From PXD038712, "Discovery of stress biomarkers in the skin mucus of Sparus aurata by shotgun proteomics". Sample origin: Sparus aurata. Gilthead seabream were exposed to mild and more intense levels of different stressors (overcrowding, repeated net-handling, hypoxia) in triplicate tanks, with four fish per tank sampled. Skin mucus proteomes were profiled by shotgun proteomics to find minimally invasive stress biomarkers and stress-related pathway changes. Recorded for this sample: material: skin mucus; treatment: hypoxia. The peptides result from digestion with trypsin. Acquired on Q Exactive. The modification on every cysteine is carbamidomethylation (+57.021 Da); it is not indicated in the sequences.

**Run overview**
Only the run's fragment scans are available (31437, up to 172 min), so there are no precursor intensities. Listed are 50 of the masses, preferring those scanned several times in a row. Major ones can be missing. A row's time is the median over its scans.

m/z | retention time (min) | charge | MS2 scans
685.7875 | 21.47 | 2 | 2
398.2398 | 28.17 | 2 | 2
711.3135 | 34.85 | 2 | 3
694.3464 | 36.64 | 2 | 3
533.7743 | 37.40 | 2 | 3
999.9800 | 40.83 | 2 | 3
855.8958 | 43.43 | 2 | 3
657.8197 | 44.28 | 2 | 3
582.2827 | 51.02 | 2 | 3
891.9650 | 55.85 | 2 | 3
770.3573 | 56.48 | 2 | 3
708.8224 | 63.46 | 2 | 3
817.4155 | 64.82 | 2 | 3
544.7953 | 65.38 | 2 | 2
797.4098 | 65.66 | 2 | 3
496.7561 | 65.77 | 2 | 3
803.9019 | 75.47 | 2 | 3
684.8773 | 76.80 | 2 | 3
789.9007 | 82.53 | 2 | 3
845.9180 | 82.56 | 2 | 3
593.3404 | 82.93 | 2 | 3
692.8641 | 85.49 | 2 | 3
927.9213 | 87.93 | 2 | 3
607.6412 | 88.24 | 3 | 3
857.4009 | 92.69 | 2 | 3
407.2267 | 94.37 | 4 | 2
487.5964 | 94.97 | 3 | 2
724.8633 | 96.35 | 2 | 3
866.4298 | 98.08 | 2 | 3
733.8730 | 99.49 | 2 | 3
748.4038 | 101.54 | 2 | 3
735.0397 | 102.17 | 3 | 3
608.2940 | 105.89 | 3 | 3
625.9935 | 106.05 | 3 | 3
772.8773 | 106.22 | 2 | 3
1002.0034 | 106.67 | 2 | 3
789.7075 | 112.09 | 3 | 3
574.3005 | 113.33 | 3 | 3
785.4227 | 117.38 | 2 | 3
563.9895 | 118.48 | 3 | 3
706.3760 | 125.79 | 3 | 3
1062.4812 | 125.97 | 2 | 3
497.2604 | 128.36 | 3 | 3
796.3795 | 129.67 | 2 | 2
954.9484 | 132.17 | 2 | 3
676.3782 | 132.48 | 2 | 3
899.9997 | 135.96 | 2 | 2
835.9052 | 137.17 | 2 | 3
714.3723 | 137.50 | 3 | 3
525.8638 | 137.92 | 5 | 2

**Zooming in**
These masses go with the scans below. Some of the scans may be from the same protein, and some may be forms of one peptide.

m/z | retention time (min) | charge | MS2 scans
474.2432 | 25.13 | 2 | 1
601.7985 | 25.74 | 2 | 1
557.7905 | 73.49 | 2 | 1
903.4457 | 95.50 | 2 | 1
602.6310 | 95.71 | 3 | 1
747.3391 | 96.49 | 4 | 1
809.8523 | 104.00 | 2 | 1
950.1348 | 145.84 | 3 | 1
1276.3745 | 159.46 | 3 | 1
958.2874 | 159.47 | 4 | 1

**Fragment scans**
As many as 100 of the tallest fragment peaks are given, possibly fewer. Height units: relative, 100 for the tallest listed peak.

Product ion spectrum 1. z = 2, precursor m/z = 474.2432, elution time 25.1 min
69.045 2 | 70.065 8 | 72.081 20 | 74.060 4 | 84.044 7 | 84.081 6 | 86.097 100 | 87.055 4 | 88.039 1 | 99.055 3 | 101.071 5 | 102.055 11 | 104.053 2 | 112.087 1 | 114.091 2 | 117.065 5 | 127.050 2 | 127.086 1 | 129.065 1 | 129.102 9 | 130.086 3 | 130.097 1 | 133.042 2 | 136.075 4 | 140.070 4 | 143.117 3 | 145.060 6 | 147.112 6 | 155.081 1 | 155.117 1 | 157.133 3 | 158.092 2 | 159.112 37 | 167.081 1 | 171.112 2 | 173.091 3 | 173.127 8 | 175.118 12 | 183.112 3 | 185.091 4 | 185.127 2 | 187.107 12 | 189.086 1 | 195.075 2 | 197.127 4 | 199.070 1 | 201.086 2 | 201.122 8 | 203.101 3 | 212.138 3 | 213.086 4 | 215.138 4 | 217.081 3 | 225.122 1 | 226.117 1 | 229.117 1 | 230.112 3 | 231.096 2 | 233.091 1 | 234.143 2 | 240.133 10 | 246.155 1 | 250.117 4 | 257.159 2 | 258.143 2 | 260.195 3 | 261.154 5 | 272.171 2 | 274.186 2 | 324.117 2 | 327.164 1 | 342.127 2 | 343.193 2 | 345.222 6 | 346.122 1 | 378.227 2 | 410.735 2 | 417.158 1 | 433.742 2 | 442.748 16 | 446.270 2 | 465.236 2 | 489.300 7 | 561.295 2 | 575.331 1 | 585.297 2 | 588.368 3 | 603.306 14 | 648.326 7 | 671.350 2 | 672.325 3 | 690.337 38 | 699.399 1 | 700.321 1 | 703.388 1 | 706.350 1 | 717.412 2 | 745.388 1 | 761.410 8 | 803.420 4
Call: GSLSEEAVR [secure]
Protein: Bifunctional purine biosynthesis protein ATIC (ATIC, A0A671WVK0)
Peak labels:
mz,ion
72.081,immonium V
84.044,immonium E-H2O
86.097,immonium L/I
102.055,immonium E
112.087,immonium R-NH3
117.065,a2
127.050,b2-H2O
143.117,internal AV-CO
145.060,b2
158.092,y1-NH3
171.112,internal AV
173.091,internal EA-CO
173.127,internal SL-CO
175.118,y1
183.112,internal SL-H2O
189.086,internal SE-CO
199.070,internal SE-H2O
201.086,internal EA
201.122,internal SL
217.081,internal SE
240.133,b3-H2O
257.159,y2-NH3
258.143,b3
274.186,y2
327.164,b4-H2O
345.222,y3
346.122,internal SEE
417.158,internal SEEA
465.236,p-H2O++
585.297,y5-H2O
603.306,y5
672.325,y6-H2O
690.337,y6
803.420,y7

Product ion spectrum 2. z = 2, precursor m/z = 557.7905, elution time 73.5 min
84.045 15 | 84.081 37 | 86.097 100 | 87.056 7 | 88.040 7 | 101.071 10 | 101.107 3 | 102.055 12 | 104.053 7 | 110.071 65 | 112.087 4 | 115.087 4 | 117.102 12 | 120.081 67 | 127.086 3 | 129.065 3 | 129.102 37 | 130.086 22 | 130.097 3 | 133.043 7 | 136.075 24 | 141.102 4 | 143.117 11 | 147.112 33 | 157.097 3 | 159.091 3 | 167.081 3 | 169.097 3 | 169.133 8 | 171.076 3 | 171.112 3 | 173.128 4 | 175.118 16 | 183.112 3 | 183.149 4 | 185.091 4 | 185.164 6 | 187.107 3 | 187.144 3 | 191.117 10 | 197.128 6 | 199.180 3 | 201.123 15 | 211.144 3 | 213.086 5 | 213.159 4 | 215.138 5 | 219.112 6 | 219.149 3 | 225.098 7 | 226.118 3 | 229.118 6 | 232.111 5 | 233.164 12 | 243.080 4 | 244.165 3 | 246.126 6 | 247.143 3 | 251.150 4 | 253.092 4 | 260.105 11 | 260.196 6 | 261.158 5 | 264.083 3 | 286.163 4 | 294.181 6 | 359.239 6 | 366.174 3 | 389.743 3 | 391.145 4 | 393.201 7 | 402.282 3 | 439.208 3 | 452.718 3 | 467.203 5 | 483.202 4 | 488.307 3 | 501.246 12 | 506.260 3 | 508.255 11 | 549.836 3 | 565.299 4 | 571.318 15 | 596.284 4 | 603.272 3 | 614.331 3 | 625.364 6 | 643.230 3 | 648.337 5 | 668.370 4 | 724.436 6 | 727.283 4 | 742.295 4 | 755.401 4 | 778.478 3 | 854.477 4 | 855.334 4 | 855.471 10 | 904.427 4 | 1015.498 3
Call: VCMVHDILK [secure]
Protein: Bifunctional purine biosynthesis protein ATIC (ATIC, A0A671WVK0)
Peak labels:
mz,ion
84.081,immonium K-NH3
86.097,immonium L/I
88.040,immonium D
101.107,immonium K
104.053,immonium M
110.071,immonium H
129.102,y1-H2O
130.086,y1-NH3
133.043,immonium C(cam)
147.112,y1
232.111,a2
260.105,b2
260.196,y2
366.174,internal HDI
391.145,b3
483.202,internal MVHD
488.307,y4
508.255,y8++
625.364,y5
724.436,y6
742.295,b6
855.471,y7
1015.498,y8

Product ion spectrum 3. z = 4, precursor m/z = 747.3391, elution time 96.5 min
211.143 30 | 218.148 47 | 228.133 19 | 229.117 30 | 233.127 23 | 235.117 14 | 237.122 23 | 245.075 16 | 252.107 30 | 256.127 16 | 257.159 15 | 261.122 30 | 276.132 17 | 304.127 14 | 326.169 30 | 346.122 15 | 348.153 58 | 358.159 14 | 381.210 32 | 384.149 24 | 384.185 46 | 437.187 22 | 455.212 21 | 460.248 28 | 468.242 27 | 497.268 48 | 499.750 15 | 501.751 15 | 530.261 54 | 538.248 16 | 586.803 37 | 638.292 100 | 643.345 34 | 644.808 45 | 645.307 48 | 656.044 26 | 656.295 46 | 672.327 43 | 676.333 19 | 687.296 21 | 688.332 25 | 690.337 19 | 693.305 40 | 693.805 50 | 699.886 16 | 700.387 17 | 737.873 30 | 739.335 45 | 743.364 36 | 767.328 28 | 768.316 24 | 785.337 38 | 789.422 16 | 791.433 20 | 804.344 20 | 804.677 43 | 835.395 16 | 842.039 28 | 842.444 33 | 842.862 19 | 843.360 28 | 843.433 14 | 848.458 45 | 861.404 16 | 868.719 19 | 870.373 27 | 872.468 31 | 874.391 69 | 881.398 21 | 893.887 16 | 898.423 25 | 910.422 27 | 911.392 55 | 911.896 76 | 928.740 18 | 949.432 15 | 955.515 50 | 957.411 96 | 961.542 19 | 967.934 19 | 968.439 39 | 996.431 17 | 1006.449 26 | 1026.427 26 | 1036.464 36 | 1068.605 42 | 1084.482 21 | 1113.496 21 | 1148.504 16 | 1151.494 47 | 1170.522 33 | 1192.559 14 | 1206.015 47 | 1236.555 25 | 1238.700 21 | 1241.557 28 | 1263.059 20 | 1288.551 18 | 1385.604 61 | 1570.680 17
Call: TTYPIDETMIHNGQPHDSNFGYSYAK [secure]
Protein: GDP-L-fucose synthase (GFUS, A0A671VRG1)
Peak labels:
mz,ion
218.148,y2
326.169,internal PID
346.122,internal DET
348.153,b3-H2O
358.159,internal IDE
381.210,y3
437.187,internal HNGQ
455.212,internal PIDE
468.242,y4
656.044,y23++++
656.295,y23++++ isotope
687.296,internal PIDETM
693.305,y12++
693.805,y12++ isotope
804.344,y21+++
804.677,y21+++ isotope
835.395,y7
842.039,y22+++
842.862,y15++
843.360,y15++ isotope
874.391,y23+++
911.392,y16++
911.896,y16++ isotope
928.740,y24+++
949.432,y8
967.934,y17++
968.439,y17++ isotope
1036.464,y9
1148.504,y20++
1151.494,y10
1206.015,y21++
1288.551,y11
1385.604,y12
1570.680,y14

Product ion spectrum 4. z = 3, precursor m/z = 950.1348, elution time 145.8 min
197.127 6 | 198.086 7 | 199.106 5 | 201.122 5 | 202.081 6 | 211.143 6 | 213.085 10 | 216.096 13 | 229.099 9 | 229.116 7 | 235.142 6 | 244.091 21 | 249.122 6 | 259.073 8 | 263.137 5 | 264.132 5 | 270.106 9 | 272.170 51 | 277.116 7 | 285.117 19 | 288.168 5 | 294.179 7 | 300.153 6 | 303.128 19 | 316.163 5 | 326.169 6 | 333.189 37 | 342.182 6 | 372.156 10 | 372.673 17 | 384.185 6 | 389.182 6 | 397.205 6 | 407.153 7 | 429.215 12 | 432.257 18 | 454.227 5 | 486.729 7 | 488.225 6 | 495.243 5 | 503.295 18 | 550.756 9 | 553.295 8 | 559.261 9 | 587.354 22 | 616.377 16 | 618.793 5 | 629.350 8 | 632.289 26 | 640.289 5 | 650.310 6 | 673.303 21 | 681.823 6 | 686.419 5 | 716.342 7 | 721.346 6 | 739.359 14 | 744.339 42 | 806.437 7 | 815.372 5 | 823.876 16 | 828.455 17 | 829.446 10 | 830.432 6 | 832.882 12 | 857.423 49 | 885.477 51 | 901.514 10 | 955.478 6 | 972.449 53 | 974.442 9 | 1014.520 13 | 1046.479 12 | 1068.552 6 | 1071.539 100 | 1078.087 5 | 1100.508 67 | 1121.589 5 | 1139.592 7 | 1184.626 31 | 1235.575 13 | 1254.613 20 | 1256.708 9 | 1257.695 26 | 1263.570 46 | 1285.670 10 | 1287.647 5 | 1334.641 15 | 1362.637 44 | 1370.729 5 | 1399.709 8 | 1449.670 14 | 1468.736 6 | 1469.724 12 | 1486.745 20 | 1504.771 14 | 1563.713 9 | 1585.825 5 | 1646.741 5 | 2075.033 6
Call: RAEMANAIDQYVSNTIGEGPDLAVWK [secure]
Protein: Bifunctional purine biosynthesis protein ATIC (ATIC, A0A671WVK0)
Peak labels:
mz,ion
198.086,internal NT-H2O
201.122,internal ID-CO
202.081,internal SN
213.085,internal PD
216.096,internal NT
229.116,internal ID
235.142,internal YV-CO
244.091,internal DQ
263.137,internal YV
270.106,internal GPD
285.117,internal SNT-H2O
300.153,internal AID
303.128,internal SNT
316.163,y2-NH3
326.169,internal PDL
333.189,y2
372.673,b7++
397.205,internal PDLA
407.153,internal DQY
429.215,b8++
432.257,y3
486.729,b9++
488.225,b4
503.295,y4
550.756,b10++
559.261,b5
616.377,y5
632.289,b11++
673.303,b6
681.823,b12++
716.342,a7
744.339,b7
823.876,b15-H2O++
828.455,y7
832.882,b15++
857.423,b8
885.477,y8
972.449,b9
1014.520,y9
1071.539,y10
1100.508,b10
1184.626,y11
1235.575,a11
1263.570,b11
1285.670,y12
1334.641,a12
1362.637,b12
1399.709,y13
1449.670,b13
1468.736,y14-H2O
1469.724,y14-NH3
1486.745,y14
1563.713,b14
1585.825,y15
1646.741,b15-H2O

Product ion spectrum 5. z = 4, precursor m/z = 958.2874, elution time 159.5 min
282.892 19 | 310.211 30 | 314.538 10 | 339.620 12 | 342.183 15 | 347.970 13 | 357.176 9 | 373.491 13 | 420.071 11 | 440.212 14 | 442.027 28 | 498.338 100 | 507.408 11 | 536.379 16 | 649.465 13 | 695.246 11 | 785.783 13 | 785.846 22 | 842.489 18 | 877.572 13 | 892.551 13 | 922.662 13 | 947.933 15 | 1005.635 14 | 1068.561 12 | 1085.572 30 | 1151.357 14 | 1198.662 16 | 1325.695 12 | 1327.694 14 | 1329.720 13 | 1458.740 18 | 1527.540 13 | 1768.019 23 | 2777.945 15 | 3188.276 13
Call: DQPVILLLLDITPMLPVLEGVVMELQDCALPLLR picked at isotope +3 [probable]
Protein: Malate dehydrogenase (MDH1, A0A671TZV7)
Peak labels:
mz,ion
310.211,internal PVI
342.183,internal PML
357.176,internal LQD
440.212,b4
498.338,y4
536.379,internal PVILL
649.465,internal PVILLL
842.489,y7
892.551,b8
1005.635,b9
1085.572,y9
1198.662,y10
1327.694,y11
1458.740,y12

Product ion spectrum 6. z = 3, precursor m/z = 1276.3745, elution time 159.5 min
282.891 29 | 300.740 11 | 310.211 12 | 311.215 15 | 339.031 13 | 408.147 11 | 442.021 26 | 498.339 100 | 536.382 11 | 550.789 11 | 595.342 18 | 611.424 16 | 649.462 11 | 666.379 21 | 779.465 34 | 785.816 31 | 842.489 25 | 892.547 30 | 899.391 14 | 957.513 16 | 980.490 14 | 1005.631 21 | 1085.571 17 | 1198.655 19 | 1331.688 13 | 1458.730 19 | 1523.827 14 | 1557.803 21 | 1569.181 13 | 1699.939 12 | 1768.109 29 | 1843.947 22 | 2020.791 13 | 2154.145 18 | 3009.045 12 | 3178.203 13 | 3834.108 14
Call: DQPVILLLLDITPMLPVLEGVVMELQDCALPLLR [probable]
Protein: Malate dehydrogenase (MDH1, A0A671TZV7)
Peak labels:
mz,ion
310.211,internal PVI
498.339,y4
536.382,internal PVILL
595.342,internal PVLEGV
611.424,y5
649.462,internal PVILLL
666.379,b6
779.465,b7
842.489,y7
892.547,b8
957.513,y8
1005.631,b9
1085.571,y9
1198.655,y10
1458.730,y12
1557.803,y13

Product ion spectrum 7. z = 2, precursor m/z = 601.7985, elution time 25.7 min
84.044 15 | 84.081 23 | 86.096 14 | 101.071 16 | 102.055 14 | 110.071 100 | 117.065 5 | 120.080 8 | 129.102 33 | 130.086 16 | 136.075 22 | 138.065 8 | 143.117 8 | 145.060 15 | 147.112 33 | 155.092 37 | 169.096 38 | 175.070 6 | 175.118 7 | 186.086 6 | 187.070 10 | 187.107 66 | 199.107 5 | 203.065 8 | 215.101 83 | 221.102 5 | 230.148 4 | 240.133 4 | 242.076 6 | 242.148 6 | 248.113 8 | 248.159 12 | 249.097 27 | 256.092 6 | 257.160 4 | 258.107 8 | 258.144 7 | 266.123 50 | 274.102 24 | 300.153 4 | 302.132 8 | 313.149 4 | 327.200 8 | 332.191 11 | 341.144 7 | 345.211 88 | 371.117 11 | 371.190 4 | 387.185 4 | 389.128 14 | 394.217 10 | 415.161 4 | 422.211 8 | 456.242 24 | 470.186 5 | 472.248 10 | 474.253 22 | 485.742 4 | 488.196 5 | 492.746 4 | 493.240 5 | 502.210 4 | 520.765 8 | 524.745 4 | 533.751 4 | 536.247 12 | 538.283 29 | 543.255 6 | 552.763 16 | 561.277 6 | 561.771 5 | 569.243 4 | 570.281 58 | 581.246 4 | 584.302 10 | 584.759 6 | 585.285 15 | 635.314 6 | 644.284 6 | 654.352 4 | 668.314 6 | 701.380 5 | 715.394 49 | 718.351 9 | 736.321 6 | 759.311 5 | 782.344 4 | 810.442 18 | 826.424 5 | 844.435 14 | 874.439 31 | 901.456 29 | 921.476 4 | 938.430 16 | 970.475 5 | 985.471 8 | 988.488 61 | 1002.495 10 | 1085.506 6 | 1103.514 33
Call: VDSGEIQEPTK [secure]
Protein: PYM homolog 1, exon junction complex associated factor (PYM1, A0A671U422)
Peak labels:
mz,ion
84.044,immonium E-H2O
84.081,immonium K-NH3
86.096,immonium L/I
101.071,immonium Q
102.055,immonium E
117.065,internal SG-CO
129.102,y1-H2O
130.086,y1-NH3
145.060,internal SG
147.112,y1
175.070,internal DS-CO
187.070,internal GE
187.107,a2
199.107,internal PT
203.065,internal DS
215.101,b2
230.148,y2-H2O
242.148,internal IQ
248.159,y2
256.092,internal SGE-H2O
258.107,internal QE
274.102,internal SGE
300.153,internal GEI
302.132,b3
327.200,y3-H2O
341.144,b4-H2O
345.211,y3
371.190,internal EIQ
387.185,internal SGEI
389.128,internal DSGE
456.242,y4-H2O
470.186,b5-H2O
474.253,y4
485.742,y9-H2O++
488.196,b5
543.255,y10-H2O++
584.302,y5-H2O
585.285,y5-NH3
715.394,y6
826.424,y7-H2O
844.435,y7
901.456,y8
970.475,y9-H2O
988.488,y9
1085.506,y10-H2O
1103.514,y10

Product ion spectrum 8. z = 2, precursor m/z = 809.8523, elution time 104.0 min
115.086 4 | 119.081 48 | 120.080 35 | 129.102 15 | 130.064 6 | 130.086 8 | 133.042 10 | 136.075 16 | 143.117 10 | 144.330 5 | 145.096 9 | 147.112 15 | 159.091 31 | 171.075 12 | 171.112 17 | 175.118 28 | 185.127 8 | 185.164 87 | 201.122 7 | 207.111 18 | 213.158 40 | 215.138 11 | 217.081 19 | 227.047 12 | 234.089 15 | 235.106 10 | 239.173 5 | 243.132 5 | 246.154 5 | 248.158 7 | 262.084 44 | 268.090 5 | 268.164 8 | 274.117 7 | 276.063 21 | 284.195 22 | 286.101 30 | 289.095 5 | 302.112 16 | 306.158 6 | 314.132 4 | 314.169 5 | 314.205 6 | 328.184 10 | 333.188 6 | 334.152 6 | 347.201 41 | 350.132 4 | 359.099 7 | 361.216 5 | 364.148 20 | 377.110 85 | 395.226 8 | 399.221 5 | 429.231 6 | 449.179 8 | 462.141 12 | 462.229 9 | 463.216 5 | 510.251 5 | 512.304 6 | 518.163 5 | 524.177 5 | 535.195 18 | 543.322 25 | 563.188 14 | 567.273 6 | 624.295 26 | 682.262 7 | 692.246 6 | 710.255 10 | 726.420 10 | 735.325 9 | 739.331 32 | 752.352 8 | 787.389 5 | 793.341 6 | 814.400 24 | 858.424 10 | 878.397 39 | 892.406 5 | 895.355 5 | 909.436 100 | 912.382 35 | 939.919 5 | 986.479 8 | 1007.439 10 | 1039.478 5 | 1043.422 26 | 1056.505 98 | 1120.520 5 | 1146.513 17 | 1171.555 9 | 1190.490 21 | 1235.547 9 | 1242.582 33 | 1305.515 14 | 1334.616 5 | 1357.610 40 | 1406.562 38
Call: TCDWFVANYDTAR [secure]
Protein: GDP-L-fucose synthase (GFUS, A0A671VRG1)
Peak labels:
mz,ion
120.080,immonium F
133.042,immonium C(cam)
136.075,immonium Y
159.091,immonium W
175.118,y1
234.089,a2
246.154,y2
262.084,b2
347.201,y3
359.099,b3-H2O
377.110,b3
449.179,internal DWF
462.141,internal CDW
462.229,y4
535.195,a4
563.188,b4
682.262,a5
692.246,b5-H2O
710.255,b5
739.331,y6
793.341,y7-NH3
892.406,y8-NH3
909.436,y8
1039.478,y9-NH3
1056.505,y9
1242.582,y10
1357.610,y11

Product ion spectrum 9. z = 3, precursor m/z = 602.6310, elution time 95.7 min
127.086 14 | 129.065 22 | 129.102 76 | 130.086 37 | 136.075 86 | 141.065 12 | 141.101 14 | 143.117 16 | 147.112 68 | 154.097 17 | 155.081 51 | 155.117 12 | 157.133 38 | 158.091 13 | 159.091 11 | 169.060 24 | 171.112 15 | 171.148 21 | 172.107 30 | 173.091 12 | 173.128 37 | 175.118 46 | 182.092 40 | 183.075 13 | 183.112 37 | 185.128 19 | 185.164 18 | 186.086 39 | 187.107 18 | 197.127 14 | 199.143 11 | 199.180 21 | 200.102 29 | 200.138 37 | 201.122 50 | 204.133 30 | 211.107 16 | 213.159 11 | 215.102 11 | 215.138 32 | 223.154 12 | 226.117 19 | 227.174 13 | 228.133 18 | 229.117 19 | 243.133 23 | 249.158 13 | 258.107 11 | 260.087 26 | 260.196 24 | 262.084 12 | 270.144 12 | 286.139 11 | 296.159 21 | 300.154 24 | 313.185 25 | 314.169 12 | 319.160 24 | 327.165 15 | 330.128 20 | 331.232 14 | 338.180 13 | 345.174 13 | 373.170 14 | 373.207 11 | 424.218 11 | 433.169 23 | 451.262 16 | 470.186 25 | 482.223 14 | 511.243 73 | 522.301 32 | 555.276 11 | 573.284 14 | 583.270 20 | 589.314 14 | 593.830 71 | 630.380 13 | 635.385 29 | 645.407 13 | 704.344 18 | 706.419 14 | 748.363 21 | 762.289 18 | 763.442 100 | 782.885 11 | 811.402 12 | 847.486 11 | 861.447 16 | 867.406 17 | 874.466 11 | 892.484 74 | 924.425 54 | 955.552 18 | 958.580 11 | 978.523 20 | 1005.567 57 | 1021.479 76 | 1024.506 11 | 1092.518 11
Call: EVSDGIIAPGYDEEALK [secure]
Protein: Bifunctional purine biosynthesis protein ATIC (ATIC, A0A671WVK0)
Peak labels:
mz,ion
129.102,y1-H2O
130.086,y1-NH3
136.075,immonium Y
147.112,y1
201.122,a2
211.107,b2-H2O
226.117,internal APG
229.117,b2
260.087,internal SDG
260.196,y2
286.139,internal DGI
296.159,internal EAL-H2O
314.169,internal EAL
330.128,internal EEA
331.232,y3
373.170,internal SDGI
433.169,internal PGYD
470.186,b5-H2O
511.243,y9++
583.270,b6-H2O
589.314,y5
704.344,y6
867.406,y7
924.425,y8
1021.479,y9
1092.518,y10
Apparently also in the isolation window: QALEGALALYR (2+), giving y1 175.118, b2 200.102, b3 313.185, y2 338.180, y3 451.262, y4 522.301, y5 635.385, y6 706.419, y7 763.442, y8 892.484, y9 1005.567

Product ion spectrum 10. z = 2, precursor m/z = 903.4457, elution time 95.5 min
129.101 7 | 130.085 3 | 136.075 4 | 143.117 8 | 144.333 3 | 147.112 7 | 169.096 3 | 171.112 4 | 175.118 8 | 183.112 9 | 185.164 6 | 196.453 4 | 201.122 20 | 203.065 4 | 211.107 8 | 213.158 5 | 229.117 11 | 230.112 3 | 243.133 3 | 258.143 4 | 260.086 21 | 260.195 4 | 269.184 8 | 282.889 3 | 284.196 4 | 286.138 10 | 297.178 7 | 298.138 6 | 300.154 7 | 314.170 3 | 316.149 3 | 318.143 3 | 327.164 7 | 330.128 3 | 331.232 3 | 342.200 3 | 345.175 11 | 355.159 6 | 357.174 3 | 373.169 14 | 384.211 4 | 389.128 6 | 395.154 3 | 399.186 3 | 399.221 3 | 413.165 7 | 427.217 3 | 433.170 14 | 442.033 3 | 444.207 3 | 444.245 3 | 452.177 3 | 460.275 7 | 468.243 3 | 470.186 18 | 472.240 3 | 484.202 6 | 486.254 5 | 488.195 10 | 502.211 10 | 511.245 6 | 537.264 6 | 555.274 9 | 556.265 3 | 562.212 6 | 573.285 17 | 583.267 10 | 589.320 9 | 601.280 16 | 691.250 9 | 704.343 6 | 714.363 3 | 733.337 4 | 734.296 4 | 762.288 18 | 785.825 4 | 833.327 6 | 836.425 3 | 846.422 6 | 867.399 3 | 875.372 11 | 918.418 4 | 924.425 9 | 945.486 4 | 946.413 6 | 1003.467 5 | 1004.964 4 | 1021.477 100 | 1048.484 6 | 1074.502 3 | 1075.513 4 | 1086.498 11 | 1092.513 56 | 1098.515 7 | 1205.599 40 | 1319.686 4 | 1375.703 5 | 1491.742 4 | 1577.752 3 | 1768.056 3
The same neutral mass as scan 9, in a different charge state and at about the same time. Recurring here: scan 9's y3, y5, y6, y7, y8, y9, y9++ and y10.
Call: EVSDGIIAPGYDEEALK [secure]
Protein: Bifunctional purine biosynthesis protein ATIC (ATIC, A0A671WVK0)
Peak labels:
mz,ion
129.101,y1-H2O
130.085,y1-NH3
136.075,immonium Y
143.117,internal GI-CO
147.112,y1
169.096,internal AP
171.112,internal GI
201.122,a2
203.065,internal SD
211.107,b2-H2O
229.117,b2
260.086,internal SDG
260.195,y2
284.196,internal GII
286.138,internal DGI
298.138,b3-H2O
314.170,internal EAL
316.149,b3
318.143,internal PGY
330.128,internal EEA
331.232,y3
373.169,internal SDGI
399.221,internal DGII
413.165,b4-H2O
433.170,internal PGYD
460.275,y4
470.186,b5-H2O
488.195,b5
511.245,y9++
562.212,internal PGYDE
573.285,a6
583.267,b6-H2O
589.320,y5
601.280,b6
691.250,internal PGYDEE
704.343,y6
714.363,b7
867.399,y7
924.425,y8
1003.467,y9-H2O
1021.477,y9
1074.502,y10-H2O
1075.513,y10-H2O isotope
1092.513,y10
1205.599,y11
1375.703,y13
1577.752,y15

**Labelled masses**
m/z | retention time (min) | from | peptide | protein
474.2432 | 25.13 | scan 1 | GSLSEEAVR | ATIC
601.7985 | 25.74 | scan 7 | VDSGEIQEPTK | PYM1
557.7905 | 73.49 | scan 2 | VCMVHDILK | ATIC
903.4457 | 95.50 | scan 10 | EVSDGIIAPGYDEEALK | ATIC
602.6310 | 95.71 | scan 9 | EVSDGIIAPGYDEEALK | ATIC
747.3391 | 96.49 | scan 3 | TTYPIDETMIHNGQPHDSNFGYSYAK | GFUS
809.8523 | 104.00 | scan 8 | TCDWFVANYDTAR | GFUS
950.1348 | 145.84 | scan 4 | RAEMANAIDQYVSNTIGEGPDLAVWK | ATIC
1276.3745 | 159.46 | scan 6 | DQPVILLLLDITPMLPVLEGVVMELQDCALPLLR | MDH1
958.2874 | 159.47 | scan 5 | DQPVILLLLDITPMLPVLEGVVMELQDCALPLLR picked at isotope +3 | MDH1

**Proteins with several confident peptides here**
- Scans 1, 2, 4, 9 and 10: 4 peptides of Bifunctional purine biosynthesis protein ATIC (ATIC, A0A671WVK0). These scans cover residues 287-295, 337-353, 408-416 and 484-509 of its 592 residues.
- Scans 3 and 8: 2 peptides of GDP-L-fucose synthase (GFUS, A0A671VRG1). These scans cover residues 175-200 and 361-373 of its 374 residues.